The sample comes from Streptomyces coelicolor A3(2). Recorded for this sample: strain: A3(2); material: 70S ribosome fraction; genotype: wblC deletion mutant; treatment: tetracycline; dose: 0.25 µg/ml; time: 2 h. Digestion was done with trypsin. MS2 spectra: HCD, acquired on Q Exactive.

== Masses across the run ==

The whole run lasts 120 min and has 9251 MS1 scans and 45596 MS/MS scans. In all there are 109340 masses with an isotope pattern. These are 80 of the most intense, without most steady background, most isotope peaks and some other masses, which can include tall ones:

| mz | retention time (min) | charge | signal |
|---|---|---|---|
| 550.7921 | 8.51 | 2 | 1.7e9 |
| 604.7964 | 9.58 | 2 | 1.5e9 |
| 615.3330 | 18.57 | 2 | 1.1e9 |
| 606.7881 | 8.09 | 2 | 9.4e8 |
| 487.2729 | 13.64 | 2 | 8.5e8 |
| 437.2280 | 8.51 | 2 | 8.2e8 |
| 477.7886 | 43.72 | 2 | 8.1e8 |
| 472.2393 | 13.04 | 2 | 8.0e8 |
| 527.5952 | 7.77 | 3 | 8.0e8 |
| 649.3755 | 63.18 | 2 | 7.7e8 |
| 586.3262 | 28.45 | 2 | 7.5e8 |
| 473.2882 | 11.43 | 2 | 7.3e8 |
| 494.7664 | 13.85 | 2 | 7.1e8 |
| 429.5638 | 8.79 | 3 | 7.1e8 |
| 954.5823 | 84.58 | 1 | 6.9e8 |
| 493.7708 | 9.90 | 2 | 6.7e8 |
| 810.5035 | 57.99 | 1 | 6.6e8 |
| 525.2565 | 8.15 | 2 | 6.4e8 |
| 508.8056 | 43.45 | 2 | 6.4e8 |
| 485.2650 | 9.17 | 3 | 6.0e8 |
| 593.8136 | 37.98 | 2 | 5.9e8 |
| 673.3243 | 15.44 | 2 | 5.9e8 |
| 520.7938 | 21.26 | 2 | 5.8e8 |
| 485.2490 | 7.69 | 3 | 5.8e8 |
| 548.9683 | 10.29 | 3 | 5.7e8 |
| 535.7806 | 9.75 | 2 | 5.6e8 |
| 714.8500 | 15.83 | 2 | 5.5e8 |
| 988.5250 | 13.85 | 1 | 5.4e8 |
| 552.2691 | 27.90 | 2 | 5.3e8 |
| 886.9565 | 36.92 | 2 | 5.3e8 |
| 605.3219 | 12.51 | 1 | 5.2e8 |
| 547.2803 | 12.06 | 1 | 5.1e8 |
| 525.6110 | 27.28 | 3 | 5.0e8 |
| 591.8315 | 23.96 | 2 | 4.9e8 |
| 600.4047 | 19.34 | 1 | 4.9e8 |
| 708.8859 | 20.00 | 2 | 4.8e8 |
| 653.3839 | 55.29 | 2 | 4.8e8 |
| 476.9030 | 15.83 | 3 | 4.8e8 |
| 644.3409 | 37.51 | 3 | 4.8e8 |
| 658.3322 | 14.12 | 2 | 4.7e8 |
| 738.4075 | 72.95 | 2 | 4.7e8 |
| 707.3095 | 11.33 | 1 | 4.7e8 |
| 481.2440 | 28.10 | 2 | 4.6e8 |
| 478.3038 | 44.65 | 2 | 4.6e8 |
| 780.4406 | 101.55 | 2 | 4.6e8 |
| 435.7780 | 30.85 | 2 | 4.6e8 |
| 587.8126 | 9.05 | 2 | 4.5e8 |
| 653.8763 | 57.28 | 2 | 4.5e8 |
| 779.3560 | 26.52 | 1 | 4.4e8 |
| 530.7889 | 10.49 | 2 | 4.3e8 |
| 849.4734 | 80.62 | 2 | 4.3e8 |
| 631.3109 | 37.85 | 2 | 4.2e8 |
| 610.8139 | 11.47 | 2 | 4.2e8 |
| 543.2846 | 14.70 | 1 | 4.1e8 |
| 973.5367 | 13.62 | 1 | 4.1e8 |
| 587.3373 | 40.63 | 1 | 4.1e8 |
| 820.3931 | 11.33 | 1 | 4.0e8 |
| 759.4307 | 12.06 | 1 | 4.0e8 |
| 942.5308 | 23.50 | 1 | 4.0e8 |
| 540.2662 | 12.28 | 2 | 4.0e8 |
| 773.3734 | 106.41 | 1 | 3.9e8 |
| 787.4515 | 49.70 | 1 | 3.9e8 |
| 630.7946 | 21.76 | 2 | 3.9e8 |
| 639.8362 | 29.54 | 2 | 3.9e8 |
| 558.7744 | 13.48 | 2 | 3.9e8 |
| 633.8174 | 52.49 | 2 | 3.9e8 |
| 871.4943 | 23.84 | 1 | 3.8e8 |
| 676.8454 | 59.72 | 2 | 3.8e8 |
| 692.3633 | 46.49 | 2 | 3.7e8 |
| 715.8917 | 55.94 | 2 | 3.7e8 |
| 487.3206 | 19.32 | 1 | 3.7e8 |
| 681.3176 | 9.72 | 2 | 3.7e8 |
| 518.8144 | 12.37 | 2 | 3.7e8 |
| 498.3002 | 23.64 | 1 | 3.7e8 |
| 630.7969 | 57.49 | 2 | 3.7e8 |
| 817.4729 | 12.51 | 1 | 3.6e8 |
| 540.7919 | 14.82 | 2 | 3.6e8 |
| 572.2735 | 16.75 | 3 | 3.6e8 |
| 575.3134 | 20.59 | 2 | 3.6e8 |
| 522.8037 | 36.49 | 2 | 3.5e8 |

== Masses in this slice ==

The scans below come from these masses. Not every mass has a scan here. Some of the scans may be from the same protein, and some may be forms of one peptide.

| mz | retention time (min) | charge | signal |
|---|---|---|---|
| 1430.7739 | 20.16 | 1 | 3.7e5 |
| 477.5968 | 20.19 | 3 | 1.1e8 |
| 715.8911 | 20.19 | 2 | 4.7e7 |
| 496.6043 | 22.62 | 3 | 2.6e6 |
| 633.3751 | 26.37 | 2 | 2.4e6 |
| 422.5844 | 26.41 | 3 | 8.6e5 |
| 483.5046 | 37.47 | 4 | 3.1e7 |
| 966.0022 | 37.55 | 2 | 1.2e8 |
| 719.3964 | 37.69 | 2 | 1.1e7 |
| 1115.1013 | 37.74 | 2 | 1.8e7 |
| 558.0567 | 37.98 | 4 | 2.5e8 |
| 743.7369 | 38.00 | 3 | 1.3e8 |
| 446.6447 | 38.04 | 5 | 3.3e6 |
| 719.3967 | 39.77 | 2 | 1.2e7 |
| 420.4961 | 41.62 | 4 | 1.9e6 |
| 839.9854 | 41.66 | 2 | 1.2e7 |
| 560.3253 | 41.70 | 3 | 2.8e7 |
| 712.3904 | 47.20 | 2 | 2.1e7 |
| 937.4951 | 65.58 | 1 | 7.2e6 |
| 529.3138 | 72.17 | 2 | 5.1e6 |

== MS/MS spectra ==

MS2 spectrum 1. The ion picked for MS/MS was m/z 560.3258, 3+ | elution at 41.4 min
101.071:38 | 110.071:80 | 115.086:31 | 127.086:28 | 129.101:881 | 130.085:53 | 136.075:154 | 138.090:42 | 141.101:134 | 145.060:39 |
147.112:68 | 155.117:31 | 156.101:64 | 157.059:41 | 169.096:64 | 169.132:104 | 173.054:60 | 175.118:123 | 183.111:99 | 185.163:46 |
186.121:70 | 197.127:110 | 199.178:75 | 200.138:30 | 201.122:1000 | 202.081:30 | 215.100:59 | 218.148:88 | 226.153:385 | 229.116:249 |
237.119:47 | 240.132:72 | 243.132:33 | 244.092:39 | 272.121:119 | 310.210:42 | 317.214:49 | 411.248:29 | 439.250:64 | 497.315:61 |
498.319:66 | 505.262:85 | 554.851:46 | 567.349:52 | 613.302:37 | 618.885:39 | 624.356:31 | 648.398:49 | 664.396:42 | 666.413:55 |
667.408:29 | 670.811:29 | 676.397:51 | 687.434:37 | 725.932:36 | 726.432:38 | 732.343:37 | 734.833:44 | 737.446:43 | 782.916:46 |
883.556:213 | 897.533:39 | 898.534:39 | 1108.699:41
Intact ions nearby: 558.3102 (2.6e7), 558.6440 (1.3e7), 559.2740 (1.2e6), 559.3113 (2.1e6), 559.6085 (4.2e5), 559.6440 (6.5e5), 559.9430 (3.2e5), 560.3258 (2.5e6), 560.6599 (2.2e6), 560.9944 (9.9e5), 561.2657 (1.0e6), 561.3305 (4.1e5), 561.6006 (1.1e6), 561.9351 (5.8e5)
Proposed peptide: DLVDGAPKPVLEKVAK, near certain, 99%
From: Large ribosomal subunit protein bL12 (rplL, P41102)
What each peak is:
- y1-H2O, 129.101
- y1-NH3, 130.085
- y1, 147.112
- y2-H2O, 200.138
- a2, 201.122
- y2, 218.148
- b2, 229.116
- DGA internal, 244.092
- VDG internal, 272.121
- PVL internal, 310.210
- y3, 317.214
- PVLE internal, 439.250
- y9-H2O^2, 497.315
- y10^2, 554.851
- PVLEK internal, 567.349
- y12^2, 618.885
- PKPVLE internal, 664.396
- PVLEKV internal, 666.413
- y13^2, 676.397
- y6, 687.434
- y14^2, 725.932
- y14^2 13C, 726.432
- y8, 883.556
- y10, 1108.699

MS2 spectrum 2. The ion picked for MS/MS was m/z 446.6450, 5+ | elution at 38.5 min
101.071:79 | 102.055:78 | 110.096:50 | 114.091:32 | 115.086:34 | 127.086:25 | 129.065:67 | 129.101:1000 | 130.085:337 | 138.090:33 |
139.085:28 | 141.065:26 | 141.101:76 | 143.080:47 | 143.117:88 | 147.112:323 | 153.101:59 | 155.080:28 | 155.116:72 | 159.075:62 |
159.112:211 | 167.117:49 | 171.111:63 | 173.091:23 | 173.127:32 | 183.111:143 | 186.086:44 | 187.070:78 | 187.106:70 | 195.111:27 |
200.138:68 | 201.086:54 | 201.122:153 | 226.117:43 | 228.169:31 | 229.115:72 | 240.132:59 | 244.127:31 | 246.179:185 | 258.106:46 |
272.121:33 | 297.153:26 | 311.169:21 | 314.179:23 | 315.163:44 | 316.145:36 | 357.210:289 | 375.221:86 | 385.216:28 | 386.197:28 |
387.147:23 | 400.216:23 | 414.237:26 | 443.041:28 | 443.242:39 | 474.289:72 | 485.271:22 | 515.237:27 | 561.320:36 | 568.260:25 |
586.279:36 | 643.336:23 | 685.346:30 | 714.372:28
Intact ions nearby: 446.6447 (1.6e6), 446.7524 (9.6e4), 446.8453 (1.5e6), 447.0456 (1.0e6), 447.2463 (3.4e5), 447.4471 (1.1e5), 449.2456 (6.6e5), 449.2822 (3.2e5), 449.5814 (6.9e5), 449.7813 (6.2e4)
Proposed peptide: VAKDAAEKAAESLKGAGASVEVK, very likely, 90%
From: Large ribosomal subunit protein bL12 (rplL, P41102)
What each peak is:
- E immonium, 102.055
- y1-H2O, 129.101
- y1-NH3, 130.085
- b3-H2O^2, 141.101
- a2, 143.117
- y1, 147.112
- b2-H2O, 153.101
- b2, 171.111
- GAG internal, 186.086
- y2-H2O, 228.169
- y2, 246.179
- DAA internal, 258.106
- AAE internal, 272.121
- KGAG internal, 314.179
- AKD internal, 315.163
- SVE internal, 316.145
- y3-H2O, 357.210
- y3, 375.221
- AKDA internal, 386.197
- DAAE internal, 387.147
- y9-H2O^2, 400.216
- precursor-H2O^5, 443.041
- precursor-NH3^5, 443.242
- y4, 474.289
- b5, 485.271
- y5, 561.320
- b7, 685.346

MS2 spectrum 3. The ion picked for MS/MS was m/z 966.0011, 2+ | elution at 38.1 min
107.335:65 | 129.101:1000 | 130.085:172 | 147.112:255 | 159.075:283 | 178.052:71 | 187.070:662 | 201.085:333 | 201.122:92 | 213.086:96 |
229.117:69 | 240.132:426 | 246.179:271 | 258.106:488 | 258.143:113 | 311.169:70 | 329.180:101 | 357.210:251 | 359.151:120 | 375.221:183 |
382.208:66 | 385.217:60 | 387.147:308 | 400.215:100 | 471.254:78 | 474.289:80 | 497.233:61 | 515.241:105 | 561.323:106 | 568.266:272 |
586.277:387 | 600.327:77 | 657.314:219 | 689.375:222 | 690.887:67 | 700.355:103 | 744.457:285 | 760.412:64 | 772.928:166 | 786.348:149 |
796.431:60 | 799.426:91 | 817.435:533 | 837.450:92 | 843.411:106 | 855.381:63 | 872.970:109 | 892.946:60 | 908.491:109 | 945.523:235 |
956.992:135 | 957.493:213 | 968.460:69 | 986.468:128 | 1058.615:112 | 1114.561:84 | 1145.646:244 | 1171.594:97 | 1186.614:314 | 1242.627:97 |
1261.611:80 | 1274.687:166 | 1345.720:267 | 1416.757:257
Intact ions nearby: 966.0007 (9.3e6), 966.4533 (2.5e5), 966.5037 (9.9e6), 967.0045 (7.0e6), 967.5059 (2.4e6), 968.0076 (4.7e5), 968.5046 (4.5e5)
Compared with scan 2, the neutral mass is about 298.20 Da lighter. Shared peaks include scan 2's y1, y2, y3, y4 and y5. Moved by the same mass: that scan's b5 to 187.070 (b2 here), b7 to 387.147 (b4 here).
Proposed peptide: DAAEKAAESLKGAGASVEVK, near certain, 99%
From: Large ribosomal subunit protein bL12 (rplL, P41102)
What each peak is:
- y1-H2O, 129.101
- y1-NH3, 130.085
- y1, 147.112
- a2, 159.075
- b2, 187.070
- AE internal, 201.085
- SL internal, 201.122
- VE internal, 229.117
- EK-H2O internal, 240.132
- y2, 246.179
- b3, 258.106
- EK internal, 258.143
- AEK-H2O internal, 311.169
- AEK internal, 329.180
- y3-H2O, 357.210
- a4, 359.151
- y3, 375.221
- b4, 387.147
- AAEK internal, 400.215
- y4, 474.289
- b5-H2O, 497.233
- b5, 515.241
- y5, 561.323
- b6-H2O, 568.266
- b6, 586.277
- b7, 657.314
- y7, 689.375
- y8, 760.412
- y16^2, 772.928
- b8, 786.348
- y9-H2O, 799.426
- y9, 817.435
- y17^2, 837.450
- b18^2, 843.411
- b9-H2O, 855.381
- y18^2, 872.970
- b19^2, 892.946
- y19^2, 908.491
- y10, 945.523
- precursor-H2O^2, 956.992
- precursor-NH3^2, 957.493
- b10-H2O, 968.460
- b10, 986.468
- y11, 1058.615
- b11, 1114.561
- y12, 1145.646
- b12, 1171.594
- b13, 1242.627
- y13, 1274.687
- y14, 1345.720
- y15, 1416.757

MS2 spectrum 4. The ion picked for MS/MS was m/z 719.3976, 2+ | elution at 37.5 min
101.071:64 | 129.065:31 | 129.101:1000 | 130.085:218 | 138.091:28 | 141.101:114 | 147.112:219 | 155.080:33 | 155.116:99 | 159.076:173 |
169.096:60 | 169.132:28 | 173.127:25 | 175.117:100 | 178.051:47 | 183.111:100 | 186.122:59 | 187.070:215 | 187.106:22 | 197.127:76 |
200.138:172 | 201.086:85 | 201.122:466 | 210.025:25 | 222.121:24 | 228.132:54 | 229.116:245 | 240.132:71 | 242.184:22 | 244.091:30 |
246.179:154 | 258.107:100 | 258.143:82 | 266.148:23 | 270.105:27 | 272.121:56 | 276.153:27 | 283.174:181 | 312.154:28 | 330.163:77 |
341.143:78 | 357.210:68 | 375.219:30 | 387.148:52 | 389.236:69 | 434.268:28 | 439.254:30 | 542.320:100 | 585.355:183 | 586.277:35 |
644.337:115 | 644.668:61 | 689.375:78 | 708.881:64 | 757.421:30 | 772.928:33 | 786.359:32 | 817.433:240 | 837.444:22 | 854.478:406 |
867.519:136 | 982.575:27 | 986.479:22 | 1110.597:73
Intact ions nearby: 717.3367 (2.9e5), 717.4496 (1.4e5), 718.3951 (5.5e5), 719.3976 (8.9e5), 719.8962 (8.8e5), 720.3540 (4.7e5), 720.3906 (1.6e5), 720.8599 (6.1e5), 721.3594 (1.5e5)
Compared with scan 1, this peptide measures about 241.17 Da lighter. Shared peaks include scan 1's b2 and y1. Moved by the same mass, divided by the ion's charge: scan 1's y10 to 867.519 (y7 here), y10^2 to 434.268 (y7^2 here).
Proposed peptide: DLVDGAPK(+57.02)PVLEK, likely, 75%
From: Large ribosomal subunit protein bL12 (rplL, P41102), if the peptide is right
What each peak is:
- y1-H2O, 129.101
- y1-NH3, 130.085
- y1, 147.112
- a2, 201.122
- b2, 229.116
- DGA internal, 244.091
- y2-H2O, 258.143
- VDG internal, 272.121
- y2, 276.153
- DGAP internal, 341.143
- y3, 389.236
- y7^2, 434.268
- PVLE internal, 439.254
- y5, 585.355
- y7, 867.519
- y10, 1110.597

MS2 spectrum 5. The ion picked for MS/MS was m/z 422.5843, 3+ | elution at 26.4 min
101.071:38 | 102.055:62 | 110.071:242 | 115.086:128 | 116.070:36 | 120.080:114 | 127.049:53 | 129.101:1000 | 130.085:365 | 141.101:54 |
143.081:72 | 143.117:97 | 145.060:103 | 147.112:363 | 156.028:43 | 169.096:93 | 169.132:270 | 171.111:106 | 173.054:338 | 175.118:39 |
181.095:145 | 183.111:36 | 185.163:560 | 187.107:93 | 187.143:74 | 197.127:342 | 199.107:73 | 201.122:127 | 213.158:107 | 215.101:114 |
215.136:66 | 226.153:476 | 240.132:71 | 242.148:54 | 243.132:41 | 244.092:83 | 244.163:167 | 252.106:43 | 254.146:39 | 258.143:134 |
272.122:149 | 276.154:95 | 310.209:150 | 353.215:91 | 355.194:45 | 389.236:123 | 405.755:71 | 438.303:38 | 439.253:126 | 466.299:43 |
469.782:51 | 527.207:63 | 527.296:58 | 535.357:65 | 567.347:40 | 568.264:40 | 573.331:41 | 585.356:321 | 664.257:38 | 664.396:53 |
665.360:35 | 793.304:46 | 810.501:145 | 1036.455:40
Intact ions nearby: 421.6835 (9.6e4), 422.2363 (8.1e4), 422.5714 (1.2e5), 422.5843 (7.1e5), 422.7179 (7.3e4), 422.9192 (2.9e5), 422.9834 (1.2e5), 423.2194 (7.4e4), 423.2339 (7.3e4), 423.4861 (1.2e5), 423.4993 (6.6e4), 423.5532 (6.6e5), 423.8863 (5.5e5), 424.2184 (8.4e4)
Proposed peptide: LVDGAPKPVLEK, near certain, 99%
From: Large ribosomal subunit protein bL12 (rplL, P41102)
What each peak is:
- E immonium, 102.055
- y1-H2O, 129.101
- y1-NH3, 130.085
- y1, 147.112
- a2, 185.163
- b2, 213.158
- DGA internal, 244.092
- y2-H2O, 258.143
- VDG internal, 272.122
- y2, 276.154
- PVL internal, 310.209
- y3, 389.236
- y7^2, 405.755
- KPVL internal, 438.303
- b9^2, 439.253
- y9^2, 469.782
- y10^2, 527.296
- PKPVL internal, 535.357
- y5-H2O, 567.347
- y5, 585.356
- PKPVLE internal, 664.396
- y7, 810.501

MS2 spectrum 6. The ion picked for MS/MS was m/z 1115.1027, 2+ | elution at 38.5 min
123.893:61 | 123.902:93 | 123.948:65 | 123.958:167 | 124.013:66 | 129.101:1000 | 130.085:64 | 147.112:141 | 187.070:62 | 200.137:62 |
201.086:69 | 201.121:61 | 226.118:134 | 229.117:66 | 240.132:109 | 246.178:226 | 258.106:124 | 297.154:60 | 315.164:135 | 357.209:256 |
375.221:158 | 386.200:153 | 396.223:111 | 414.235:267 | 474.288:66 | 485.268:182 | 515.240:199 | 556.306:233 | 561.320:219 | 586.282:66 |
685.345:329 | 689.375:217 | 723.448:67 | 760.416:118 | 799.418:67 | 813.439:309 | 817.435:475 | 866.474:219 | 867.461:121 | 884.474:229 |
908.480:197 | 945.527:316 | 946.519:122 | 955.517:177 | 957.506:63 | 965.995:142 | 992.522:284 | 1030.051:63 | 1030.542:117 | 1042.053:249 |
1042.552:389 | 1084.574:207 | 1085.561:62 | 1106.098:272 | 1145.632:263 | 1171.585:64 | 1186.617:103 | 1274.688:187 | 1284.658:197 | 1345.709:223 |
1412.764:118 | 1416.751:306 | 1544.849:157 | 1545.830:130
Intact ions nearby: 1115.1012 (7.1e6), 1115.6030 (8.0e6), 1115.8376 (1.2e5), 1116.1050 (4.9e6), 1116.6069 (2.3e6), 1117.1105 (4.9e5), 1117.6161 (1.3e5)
The same neutral mass as scan 2, in a different charge state and at about the same time. Recurring here: scan 2's b5, b7, y1, y2, y3, y4 and y5.
Proposed peptide: VAKDAAEKAAESLKGAGASVEVK, near certain, 99%
From: Large ribosomal subunit protein bL12 (rplL, P41102)
What each peak is:
- y1-H2O, 129.101
- y1-NH3, 130.085
- y1, 147.112
- DA internal, 187.070
- AK internal, 200.137
- AE internal, 201.086
- SL internal, 201.121
- VE internal, 229.117
- y2, 246.178
- DAA internal, 258.106
- AKD internal, 315.164
- y3-H2O, 357.209
- y3, 375.221
- AKDA internal, 386.200
- b4-H2O, 396.223
- b4, 414.235
- y4, 474.288
- b5, 485.268
- b6, 556.306
- y5, 561.320
- b7, 685.345
- y7, 689.375
- y8, 760.416
- b17^2, 799.418
- b8, 813.439
- y9, 817.435
- b9-H2O, 866.474
- b9-NH3, 867.461
- b9, 884.474
- y19^2, 908.480
- y10, 945.527
- b10, 955.517
- y20^2, 965.995
- b21^2, 992.522
- y21^2, 1030.051
- b22^2, 1042.053
- b22^2 13C, 1042.552
- b11, 1084.574
- precursor-H2O^2, 1106.098
- y12, 1145.632
- b12, 1171.585
- y13, 1274.688
- b13, 1284.658
- y14, 1345.709
- b14, 1412.764
- y15, 1416.751
- y16, 1544.849

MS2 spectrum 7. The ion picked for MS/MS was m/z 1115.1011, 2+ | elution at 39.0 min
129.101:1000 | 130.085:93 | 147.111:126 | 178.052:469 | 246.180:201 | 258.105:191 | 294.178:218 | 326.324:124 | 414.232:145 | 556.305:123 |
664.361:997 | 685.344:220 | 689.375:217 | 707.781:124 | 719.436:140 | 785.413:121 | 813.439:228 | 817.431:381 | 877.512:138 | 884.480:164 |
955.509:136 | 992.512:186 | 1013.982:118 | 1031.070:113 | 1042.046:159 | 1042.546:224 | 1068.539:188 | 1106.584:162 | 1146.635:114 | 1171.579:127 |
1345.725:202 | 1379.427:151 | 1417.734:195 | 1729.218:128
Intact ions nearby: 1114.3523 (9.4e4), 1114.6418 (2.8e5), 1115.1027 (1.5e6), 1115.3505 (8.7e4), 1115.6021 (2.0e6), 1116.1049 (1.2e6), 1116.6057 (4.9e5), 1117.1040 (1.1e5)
The same neutral mass as scan 2, at another charge and at about the same time. The peaks in common include scan 2's b7, y1 and y2.
Proposed peptide: VAKDAAEKAAESLKGAGASVEVK, near certain, 99%
From: Large ribosomal subunit protein bL12 (rplL, P41102)
What each peak is:
- y1-H2O, 129.101
- y1-NH3, 130.085
- y1, 147.111
- y2, 246.180
- DAA internal, 258.105
- b4, 414.232
- b6, 556.305
- y14-H2O^2, 664.361
- b7, 685.344
- y7, 689.375
- b8, 813.439
- y9, 817.431
- b9, 884.480
- b10, 955.509
- b21^2, 992.512
- b22^2, 1042.046
- b22^2 13C, 1042.546
- precursor-NH3^2, 1106.584
- b12, 1171.579
- y14, 1345.725

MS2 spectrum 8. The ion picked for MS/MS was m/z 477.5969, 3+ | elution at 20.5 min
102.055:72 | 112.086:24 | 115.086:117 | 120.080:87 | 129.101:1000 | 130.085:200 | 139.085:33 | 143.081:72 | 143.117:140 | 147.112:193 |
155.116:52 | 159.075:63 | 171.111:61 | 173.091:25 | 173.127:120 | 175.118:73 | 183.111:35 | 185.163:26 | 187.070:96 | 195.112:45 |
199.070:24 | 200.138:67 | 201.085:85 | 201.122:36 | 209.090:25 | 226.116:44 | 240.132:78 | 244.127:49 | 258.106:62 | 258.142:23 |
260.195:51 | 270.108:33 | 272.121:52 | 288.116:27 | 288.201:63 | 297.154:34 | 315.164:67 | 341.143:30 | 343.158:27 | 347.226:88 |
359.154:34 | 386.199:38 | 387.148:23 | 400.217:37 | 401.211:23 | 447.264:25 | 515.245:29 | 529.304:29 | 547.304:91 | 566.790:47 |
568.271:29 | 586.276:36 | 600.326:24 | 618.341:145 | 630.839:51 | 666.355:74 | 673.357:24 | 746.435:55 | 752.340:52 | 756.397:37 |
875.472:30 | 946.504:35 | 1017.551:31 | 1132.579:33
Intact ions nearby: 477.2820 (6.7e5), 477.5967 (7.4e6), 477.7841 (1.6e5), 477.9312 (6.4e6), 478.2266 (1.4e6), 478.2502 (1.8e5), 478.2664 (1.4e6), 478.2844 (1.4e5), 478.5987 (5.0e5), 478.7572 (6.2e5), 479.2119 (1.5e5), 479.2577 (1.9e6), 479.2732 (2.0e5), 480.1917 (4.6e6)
Compared with scan 6, this peptide measures about 798.42 Da lighter. The peaks in common include that scan's y1. Shifted by that mass, divided by the ion's charge: that scan's y15 to 618.341 (y6 here), y16 to 746.435 (y7 here), y20^2 to 566.790 (y11^2 here), y21^2 to 630.839 (y12^2 here).
Proposed peptide: VAKDAAEKAAESLK, near certain, 99%
From: Large ribosomal subunit protein bL12 (rplL, P41102)
What each peak is:
- E immonium, 102.055
- y1-H2O, 129.101
- y1-NH3, 130.085
- a2, 143.117
- y1, 147.112
- b2, 171.111
- DAA internal, 258.106
- y2, 260.195
- AES-H2O internal, 270.108
- AAE internal, 272.121
- AES internal, 288.116
- AKD internal, 315.164
- y3, 347.226
- AAES internal, 359.154
- AKDA internal, 386.199
- DAAE internal, 387.148
- AAEK internal, 400.217
- y5, 547.304
- y11^2, 566.790
- y6-H2O, 600.326
- y6, 618.341
- y12^2, 630.839
- y13^2, 666.355
- y7, 746.435
- y8, 875.472
- y9, 946.504
- y10, 1017.551
- y11, 1132.579

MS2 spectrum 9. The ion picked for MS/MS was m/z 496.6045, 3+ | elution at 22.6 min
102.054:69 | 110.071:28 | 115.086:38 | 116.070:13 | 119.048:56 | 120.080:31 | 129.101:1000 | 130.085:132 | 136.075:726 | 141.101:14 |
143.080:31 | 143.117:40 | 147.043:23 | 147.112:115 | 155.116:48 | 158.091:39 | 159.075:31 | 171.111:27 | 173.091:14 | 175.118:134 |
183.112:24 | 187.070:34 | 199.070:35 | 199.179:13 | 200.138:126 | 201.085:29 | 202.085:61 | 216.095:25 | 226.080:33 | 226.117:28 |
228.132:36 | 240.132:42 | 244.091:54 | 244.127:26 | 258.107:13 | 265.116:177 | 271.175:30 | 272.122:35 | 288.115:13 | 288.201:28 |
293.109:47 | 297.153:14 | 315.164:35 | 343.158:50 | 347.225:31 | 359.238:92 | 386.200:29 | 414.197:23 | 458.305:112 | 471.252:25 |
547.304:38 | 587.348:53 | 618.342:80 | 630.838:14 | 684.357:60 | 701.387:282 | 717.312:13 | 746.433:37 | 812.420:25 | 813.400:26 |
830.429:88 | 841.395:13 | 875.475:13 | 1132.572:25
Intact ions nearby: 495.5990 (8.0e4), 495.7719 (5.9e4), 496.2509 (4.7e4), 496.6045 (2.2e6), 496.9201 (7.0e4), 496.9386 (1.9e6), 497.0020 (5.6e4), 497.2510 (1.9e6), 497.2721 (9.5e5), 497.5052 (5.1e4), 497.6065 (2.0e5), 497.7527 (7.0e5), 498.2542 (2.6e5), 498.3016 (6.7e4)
Relative to scan 8, the neutral mass is about 57.02 Da heavier. Shared peaks include scan 8's y1, y3, y5, y6, y7, y8, y11 and y12^2. Shifted by that mass: that scan's b2 to 228.132.
Proposed peptide: (+57.02)-VAKDAAEKAAESLK, likely, 70%
From: Large ribosomal subunit protein bL12 (rplL, P41102), if the peptide is right
What each peak is:
- E immonium, 102.054
- a1, 129.101
- y1-NH3, 130.085
- y1, 147.112
- a2, 200.138
- b2, 228.132
- DAA internal, 258.107
- KAA internal, 271.175
- AAE internal, 272.122
- AES internal, 288.115
- AKD internal, 315.164
- y3, 347.225
- AKDA internal, 386.200
- b4, 471.252
- y5, 547.304
- y6, 618.342
- y12^2, 630.838
- y7, 746.433
- y8, 875.475
- y11, 1132.572

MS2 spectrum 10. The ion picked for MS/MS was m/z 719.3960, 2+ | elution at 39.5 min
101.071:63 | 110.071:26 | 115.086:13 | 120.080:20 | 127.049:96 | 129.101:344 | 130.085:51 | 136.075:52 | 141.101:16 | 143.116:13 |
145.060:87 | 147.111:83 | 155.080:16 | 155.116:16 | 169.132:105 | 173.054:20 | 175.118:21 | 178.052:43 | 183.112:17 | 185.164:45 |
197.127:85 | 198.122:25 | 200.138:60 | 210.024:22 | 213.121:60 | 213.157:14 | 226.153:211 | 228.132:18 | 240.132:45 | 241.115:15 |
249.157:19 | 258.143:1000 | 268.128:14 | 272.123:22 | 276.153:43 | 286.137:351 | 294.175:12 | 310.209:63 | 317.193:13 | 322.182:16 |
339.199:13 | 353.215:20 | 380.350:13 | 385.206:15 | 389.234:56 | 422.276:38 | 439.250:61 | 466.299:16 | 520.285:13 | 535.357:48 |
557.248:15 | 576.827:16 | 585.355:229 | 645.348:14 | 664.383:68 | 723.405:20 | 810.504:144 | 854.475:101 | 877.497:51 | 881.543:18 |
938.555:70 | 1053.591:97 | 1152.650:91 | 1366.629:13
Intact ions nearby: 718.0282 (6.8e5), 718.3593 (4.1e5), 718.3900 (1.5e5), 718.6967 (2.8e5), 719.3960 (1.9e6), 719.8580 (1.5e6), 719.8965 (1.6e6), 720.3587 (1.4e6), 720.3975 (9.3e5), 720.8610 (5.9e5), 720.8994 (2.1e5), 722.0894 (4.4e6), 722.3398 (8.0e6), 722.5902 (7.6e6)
Relative to scan 5, the neutral mass is about 172.05 Da heavier. Shared peaks include that scan's y1, y2, y3, y5 and y7. Moved by the same mass: scan 5's b2 to 385.206 (b3 here).
Proposed peptide: (+57.02)-DLVDGAPKPVLEK, likely, 75%; else D(+57.02)LVDGAPKPVLEK, long shot, 15%
The doubt is over which residue is modified.
From: Large ribosomal subunit protein bL12 (rplL, P41102)
What each peak is (top candidate):
- y1-H2O, 129.101
- y1-NH3, 130.085
- a1, 145.060
- y1, 147.111
- PV-CO internal, 169.132
- b1, 173.054
- LV-CO internal, 185.164
- PV internal, 197.127
- LV internal, 213.157
- PK internal, 226.153
- a2, 258.143
- b2-H2O, 268.128
- VDG internal, 272.123
- y2, 276.153
- b2, 286.137
- PVL internal, 310.209
- b3, 385.206
- y3, 389.234
- PVLE internal, 439.250
- PKPVL internal, 535.357
- b5, 557.248
- y11^2, 576.827
- y5, 585.355
- y7, 810.504
- y8, 881.543
- y9, 938.555
- y10, 1053.591
- y11, 1152.650

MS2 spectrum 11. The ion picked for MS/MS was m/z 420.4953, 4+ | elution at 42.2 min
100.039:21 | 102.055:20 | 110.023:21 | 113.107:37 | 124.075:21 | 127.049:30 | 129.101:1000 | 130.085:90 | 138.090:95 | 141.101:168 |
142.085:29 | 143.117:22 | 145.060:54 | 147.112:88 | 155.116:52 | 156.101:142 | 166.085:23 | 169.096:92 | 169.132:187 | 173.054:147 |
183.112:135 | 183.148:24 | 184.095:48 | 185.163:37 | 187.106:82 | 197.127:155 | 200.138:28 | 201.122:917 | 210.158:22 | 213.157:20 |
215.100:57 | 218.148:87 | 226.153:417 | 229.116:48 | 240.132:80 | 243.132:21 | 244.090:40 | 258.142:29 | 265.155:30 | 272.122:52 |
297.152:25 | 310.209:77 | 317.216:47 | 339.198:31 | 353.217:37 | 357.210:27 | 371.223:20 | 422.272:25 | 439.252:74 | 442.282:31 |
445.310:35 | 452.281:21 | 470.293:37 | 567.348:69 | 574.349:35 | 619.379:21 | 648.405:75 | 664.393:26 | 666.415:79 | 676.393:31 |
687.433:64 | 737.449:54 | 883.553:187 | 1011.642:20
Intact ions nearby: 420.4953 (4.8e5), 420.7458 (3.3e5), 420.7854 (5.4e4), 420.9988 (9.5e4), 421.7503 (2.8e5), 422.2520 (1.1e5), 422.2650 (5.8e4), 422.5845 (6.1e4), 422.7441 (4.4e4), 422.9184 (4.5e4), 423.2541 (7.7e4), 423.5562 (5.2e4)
Same neutral mass as scan 1, at another charge. The peaks in common include that scan's b2, y1, y2, y3, y6, y8 and y13^2.
Proposed peptide: DLVDGAPKPVLEKVAK, near certain, 99%
From: Large ribosomal subunit protein bL12 (rplL, P41102)
What each peak is:
- E immonium, 102.055
- y1-H2O, 129.101
- y1-NH3, 130.085
- y1, 147.112
- y2-H2O, 200.138
- a2, 201.122
- y2, 218.148
- b2, 229.116
- DGA internal, 244.090
- VDG internal, 272.122
- PVL internal, 310.209
- y3, 317.216
- EKV-H2O internal, 339.198
- LEK-H2O internal, 353.217
- EKV internal, 357.210
- LEK internal, 371.223
- PKPV internal, 422.272
- PVLE internal, 439.252
- y8^2, 442.282
- y4, 445.310
- VLEK internal, 470.293
- PVLEK internal, 567.348
- y5, 574.349
- PKPVLE internal, 664.393
- PVLEKV internal, 666.415
- y13^2, 676.393
- y6, 687.433
- y8, 883.553
- y9, 1011.642

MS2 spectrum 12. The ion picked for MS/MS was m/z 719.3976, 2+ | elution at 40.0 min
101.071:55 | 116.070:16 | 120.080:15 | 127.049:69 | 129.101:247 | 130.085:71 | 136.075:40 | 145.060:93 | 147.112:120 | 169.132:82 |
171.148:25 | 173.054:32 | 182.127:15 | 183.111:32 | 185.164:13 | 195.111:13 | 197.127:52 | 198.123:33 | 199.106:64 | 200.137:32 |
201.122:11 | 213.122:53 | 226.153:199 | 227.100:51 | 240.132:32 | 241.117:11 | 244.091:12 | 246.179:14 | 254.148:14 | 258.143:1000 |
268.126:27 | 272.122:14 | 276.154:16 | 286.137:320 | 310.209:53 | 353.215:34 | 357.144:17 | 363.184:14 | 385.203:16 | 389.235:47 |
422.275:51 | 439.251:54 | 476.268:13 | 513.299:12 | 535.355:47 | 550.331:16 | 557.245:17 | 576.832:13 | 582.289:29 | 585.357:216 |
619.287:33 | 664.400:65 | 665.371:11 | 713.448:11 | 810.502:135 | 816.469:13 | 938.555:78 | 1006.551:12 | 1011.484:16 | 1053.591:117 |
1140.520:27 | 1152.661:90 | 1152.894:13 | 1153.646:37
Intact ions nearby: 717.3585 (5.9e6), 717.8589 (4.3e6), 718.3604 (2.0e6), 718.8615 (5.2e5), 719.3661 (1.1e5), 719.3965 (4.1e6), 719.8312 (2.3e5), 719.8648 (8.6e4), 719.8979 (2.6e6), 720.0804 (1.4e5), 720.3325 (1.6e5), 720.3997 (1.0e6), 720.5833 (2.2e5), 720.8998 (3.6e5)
Relative to scan 5, the neutral mass is about 172.05 Da heavier. Shared peaks include scan 5's y1, y2, y3, y5 and y7. Shifted by that mass: that scan's b2 to 385.203 (b3 here).
Proposed peptide: (+57.02)-DLVDGAPKPVLEK, likely, 80%; else D(+57.02)LVDGAPKPVLEK, long shot, 5%
The doubt is over which residue is modified.
From: Large ribosomal subunit protein bL12 (rplL, P41102)
What each peak is (top candidate):
- y1-H2O, 129.101
- y1-NH3, 130.085
- a1, 145.060
- y1, 147.112
- PV-CO internal, 169.132
- b1, 173.054
- PV internal, 197.127
- PK internal, 226.153
- DGA internal, 244.091
- a2, 258.143
- b2-H2O, 268.126
- VDG internal, 272.122
- y2, 276.154
- b2, 286.137
- PVL internal, 310.209
- b3, 385.203
- y3, 389.235
- PKPV internal, 422.275
- PVLE internal, 439.251
- PKPVL internal, 535.355
- b5, 557.245
- y11^2, 576.832
- y5, 585.357
- PKPVLE internal, 664.400
- y6, 713.448
- y7, 810.502
- y9, 938.555
- y10, 1053.591
- y11, 1152.661

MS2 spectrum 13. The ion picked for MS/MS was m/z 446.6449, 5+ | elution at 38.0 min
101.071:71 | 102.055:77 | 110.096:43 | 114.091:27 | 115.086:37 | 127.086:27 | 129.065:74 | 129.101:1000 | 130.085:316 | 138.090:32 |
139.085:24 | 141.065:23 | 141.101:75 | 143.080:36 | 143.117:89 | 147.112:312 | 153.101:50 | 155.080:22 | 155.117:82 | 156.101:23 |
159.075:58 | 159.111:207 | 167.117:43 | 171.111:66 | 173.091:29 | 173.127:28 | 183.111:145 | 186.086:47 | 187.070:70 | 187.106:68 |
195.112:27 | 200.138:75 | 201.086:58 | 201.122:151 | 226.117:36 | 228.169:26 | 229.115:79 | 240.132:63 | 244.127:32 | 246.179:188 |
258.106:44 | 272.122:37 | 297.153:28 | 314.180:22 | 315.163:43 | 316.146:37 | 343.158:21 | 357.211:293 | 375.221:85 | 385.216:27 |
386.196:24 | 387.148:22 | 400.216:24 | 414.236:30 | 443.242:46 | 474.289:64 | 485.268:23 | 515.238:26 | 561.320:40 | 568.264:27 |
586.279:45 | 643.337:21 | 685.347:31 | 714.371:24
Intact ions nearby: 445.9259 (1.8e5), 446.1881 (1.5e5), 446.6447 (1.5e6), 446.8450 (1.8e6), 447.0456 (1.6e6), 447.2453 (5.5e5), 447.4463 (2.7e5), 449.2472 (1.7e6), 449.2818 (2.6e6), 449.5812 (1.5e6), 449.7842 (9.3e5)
Same neutral mass as scan 7, in a different charge state. Shared peaks include that scan's b4, b7, y1 and y2.
Proposed peptide: VAKDAAEKAAESLKGAGASVEVK, very likely, 90%
From: Large ribosomal subunit protein bL12 (rplL, P41102)
What each peak is:
- E immonium, 102.055
- y1-H2O, 129.101
- y1-NH3, 130.085
- b3-H2O^2, 141.101
- a2, 143.117
- y1, 147.112
- b2-H2O, 153.101
- b2, 171.111
- GAG internal, 186.086
- y2-H2O, 228.169
- y2, 246.179
- DAA internal, 258.106
- AAE internal, 272.122
- KGAG internal, 314.180
- AKD internal, 315.163
- SVE internal, 316.146
- y3-H2O, 357.211
- y3, 375.221
- DAAE internal, 387.148
- y9-H2O^2, 400.216
- b4, 414.236
- precursor-NH3^5, 443.242
- y4, 474.289
- b5, 485.268
- y5, 561.320
- b7, 685.347

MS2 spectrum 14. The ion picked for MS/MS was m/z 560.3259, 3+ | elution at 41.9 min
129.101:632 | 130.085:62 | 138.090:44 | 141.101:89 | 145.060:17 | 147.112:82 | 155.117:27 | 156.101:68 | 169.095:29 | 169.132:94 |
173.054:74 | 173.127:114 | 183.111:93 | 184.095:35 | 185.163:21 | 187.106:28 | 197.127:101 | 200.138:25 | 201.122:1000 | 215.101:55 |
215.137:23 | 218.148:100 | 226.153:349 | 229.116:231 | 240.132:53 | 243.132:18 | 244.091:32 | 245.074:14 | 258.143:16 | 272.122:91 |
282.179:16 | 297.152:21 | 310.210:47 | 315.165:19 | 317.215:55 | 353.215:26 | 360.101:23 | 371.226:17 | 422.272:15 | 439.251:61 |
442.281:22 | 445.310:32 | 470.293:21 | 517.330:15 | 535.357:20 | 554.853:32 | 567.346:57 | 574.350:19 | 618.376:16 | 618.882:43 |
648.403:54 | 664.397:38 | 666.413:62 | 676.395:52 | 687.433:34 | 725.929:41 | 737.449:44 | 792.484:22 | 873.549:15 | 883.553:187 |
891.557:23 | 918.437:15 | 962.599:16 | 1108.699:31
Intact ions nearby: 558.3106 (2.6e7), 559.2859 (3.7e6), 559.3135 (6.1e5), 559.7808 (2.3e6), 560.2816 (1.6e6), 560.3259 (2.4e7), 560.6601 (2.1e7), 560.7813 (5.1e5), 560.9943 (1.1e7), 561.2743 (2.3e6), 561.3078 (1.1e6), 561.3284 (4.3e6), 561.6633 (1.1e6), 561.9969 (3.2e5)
Same precursor as scan 1. The peaks in common include that scan's y3, y6, y8, y10, y10^2, y12^2, y13^2 and y14^2.
Proposed peptide: DLVDGAPKPVLEKVAK, near certain, 99%
From: Large ribosomal subunit protein bL12 (rplL, P41102)
What each peak is:
- y1-H2O, 129.101
- y1-NH3, 130.085
- AP-CO internal, 141.101
- DG-CO internal, 145.060
- y1, 147.112
- AP internal, 169.095
- PV-CO internal, 169.132
- DG internal, 173.054
- VD-CO internal, 187.106
- PV internal, 197.127
- y2-H2O, 200.138
- a2, 201.122
- VD internal, 215.101
- LE-CO internal, 215.137
- y2, 218.148
- PK internal, 226.153
- b2, 229.116
- EK-H2O internal, 240.132
- LE internal, 243.132
- DGA internal, 244.091
- EK internal, 258.143
- VDG internal, 272.122
- PVL internal, 310.210
- y3, 317.215
- LEK-H2O internal, 353.215
- LEK internal, 371.226
- PKPV internal, 422.272
- PVLE internal, 439.251
- y8^2, 442.281
- y4, 445.310
- VLEK internal, 470.293
- PKPVL internal, 535.357
- y10^2, 554.853
- PVLEK internal, 567.346
- y5, 574.350
- y12^2, 618.882
- PKPVLE internal, 664.397
- PVLEKV internal, 666.413
- y13^2, 676.395
- y6, 687.433
- y14^2, 725.929
- y8, 883.553
- y10, 1108.699

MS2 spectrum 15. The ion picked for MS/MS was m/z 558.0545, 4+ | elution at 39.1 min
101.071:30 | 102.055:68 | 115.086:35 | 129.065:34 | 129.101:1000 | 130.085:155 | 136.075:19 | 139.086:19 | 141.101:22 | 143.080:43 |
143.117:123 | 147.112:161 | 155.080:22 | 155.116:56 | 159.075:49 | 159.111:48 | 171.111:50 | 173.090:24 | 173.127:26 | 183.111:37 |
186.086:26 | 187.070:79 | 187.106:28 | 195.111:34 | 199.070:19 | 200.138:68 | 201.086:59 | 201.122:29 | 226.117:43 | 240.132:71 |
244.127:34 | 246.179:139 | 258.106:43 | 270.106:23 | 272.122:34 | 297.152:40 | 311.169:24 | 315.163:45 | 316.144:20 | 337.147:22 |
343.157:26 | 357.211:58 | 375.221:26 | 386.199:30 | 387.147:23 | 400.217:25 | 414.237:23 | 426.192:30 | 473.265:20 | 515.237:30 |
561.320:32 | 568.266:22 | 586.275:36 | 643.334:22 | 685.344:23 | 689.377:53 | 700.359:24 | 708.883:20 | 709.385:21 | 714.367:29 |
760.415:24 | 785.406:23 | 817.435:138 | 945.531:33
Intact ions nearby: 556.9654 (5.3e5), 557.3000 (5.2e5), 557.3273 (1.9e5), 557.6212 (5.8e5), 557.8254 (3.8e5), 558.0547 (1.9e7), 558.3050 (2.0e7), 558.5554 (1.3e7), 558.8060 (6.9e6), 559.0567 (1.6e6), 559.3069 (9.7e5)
The same neutral mass as scan 2, at another charge. Shared peaks include that scan's b2, b7, y1, y2, y3 and y5.
Proposed peptide: VAKDAAEKAAESLKGAGASVEVK, near certain, 99%
From: Large ribosomal subunit protein bL12 (rplL, P41102)
What each peak is:
- E immonium, 102.055
- y1-H2O, 129.101
- y1-NH3, 130.085
- b3-H2O^2, 141.101
- a2, 143.117
- y1, 147.112
- b2, 171.111
- GAG internal, 186.086
- y2, 246.179
- DAA internal, 258.106
- AAE internal, 272.122
- AKD internal, 315.163
- y3-H2O, 357.211
- y3, 375.221
- AKDA internal, 386.199
- DAAE internal, 387.147
- y9-H2O^2, 400.217
- y10^2, 473.265
- y5, 561.320
- b7, 685.344
- y7, 689.377
- y15^2, 708.883
- y15^2 13C, 709.385
- y8, 760.415
- y9, 817.435
- y10, 945.531

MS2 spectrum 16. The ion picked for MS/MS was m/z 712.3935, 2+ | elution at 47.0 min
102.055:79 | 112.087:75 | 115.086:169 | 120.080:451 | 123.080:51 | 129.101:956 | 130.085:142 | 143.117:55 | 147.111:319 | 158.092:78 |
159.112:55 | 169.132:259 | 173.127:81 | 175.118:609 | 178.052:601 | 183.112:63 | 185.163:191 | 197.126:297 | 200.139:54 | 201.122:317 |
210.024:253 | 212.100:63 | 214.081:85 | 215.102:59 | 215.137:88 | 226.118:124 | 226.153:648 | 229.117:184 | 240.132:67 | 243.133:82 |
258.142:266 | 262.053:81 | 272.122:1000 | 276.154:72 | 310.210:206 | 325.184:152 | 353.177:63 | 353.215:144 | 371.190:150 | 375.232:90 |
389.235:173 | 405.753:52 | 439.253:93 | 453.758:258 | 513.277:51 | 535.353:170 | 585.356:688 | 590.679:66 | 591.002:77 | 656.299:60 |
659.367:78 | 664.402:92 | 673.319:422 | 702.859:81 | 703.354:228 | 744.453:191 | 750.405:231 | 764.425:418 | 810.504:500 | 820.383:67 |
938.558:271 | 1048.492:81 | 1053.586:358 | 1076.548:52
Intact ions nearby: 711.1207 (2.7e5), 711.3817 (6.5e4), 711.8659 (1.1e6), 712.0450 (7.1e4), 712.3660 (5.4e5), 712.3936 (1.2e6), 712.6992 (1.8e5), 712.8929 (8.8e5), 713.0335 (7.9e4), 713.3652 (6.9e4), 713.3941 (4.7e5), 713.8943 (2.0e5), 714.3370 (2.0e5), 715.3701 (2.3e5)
Against scan 5, this peptide measures about 158.04 Da heavier. Shared peaks include scan 5's y1, y2, y3, y5, y7 and y7^2. Shifted by that mass: scan 5's b2 to 371.190 (b3 here).
Proposed peptide: (+43.01)-DLVDGAPKPVLEK, likely, 75%
From: Large ribosomal subunit protein bL12 (rplL, P41102), if the peptide is right
What each peak is:
- E immonium, 102.055
- y1-H2O, 129.101
- y1-NH3, 130.085
- y1, 147.111
- GAP internal, 226.118
- y2-H2O, 258.142
- b2, 272.122
- y2, 276.154
- PVL internal, 310.210
- b3-H2O, 353.177
- b3, 371.190
- y3, 389.235
- y7^2, 405.753
- PVLE internal, 439.253
- PKPVL internal, 535.353
- y5, 585.356
- PKPVLE internal, 664.402
- y7, 810.504
- y9, 938.558
- y10, 1053.586

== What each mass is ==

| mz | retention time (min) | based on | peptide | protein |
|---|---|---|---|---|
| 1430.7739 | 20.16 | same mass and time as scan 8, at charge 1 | VAKDAAEKAAESLK | rplL |
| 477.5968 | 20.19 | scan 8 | VAKDAAEKAAESLK | rplL |
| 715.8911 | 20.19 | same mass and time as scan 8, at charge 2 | VAKDAAEKAAESLK | rplL |
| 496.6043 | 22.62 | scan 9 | (+57.02)-VAKDAAEKAAESLK (uncertain) | rplL, if the peptide is right |
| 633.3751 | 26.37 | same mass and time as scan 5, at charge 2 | LVDGAPKPVLEK | rplL |
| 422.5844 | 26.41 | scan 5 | LVDGAPKPVLEK | rplL |
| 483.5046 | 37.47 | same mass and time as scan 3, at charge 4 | DAAEKAAESLKGAGASVEVK | rplL |
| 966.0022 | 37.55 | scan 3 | DAAEKAAESLKGAGASVEVK | rplL |
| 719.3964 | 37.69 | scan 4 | DLVDGAPK(+57.02)PVLEK (uncertain) | rplL, if the peptide is right |
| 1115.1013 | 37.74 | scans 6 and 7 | VAKDAAEKAAESLKGAGASVEVK | rplL |
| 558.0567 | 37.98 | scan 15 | VAKDAAEKAAESLKGAGASVEVK | rplL |
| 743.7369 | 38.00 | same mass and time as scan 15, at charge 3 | VAKDAAEKAAESLKGAGASVEVK | rplL |
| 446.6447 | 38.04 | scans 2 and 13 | VAKDAAEKAAESLKGAGASVEVK | rplL |
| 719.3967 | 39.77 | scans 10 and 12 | (+57.02)-DLVDGAPKPVLEK (site uncertain) | rplL |
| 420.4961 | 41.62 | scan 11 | DLVDGAPKPVLEKVAK | rplL |
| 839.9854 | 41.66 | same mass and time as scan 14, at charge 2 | DLVDGAPKPVLEKVAK | rplL |
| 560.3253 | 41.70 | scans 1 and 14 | DLVDGAPKPVLEKVAK | rplL |
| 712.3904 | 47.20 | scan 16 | (+43.01)-DLVDGAPKPVLEK (uncertain) | rplL, if the peptide is right |
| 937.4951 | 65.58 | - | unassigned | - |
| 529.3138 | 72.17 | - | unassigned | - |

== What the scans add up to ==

- Scans 1, 2, 3, 5, 6, 7, 8, 10, 11, 12, 13, 14 and 15: 6 peptides of Large ribosomal subunit protein bL12 (rplL, P41102). These scans cover residues 92-127 of its 127 residues. Scans 4, 9 and 16 may belong here too.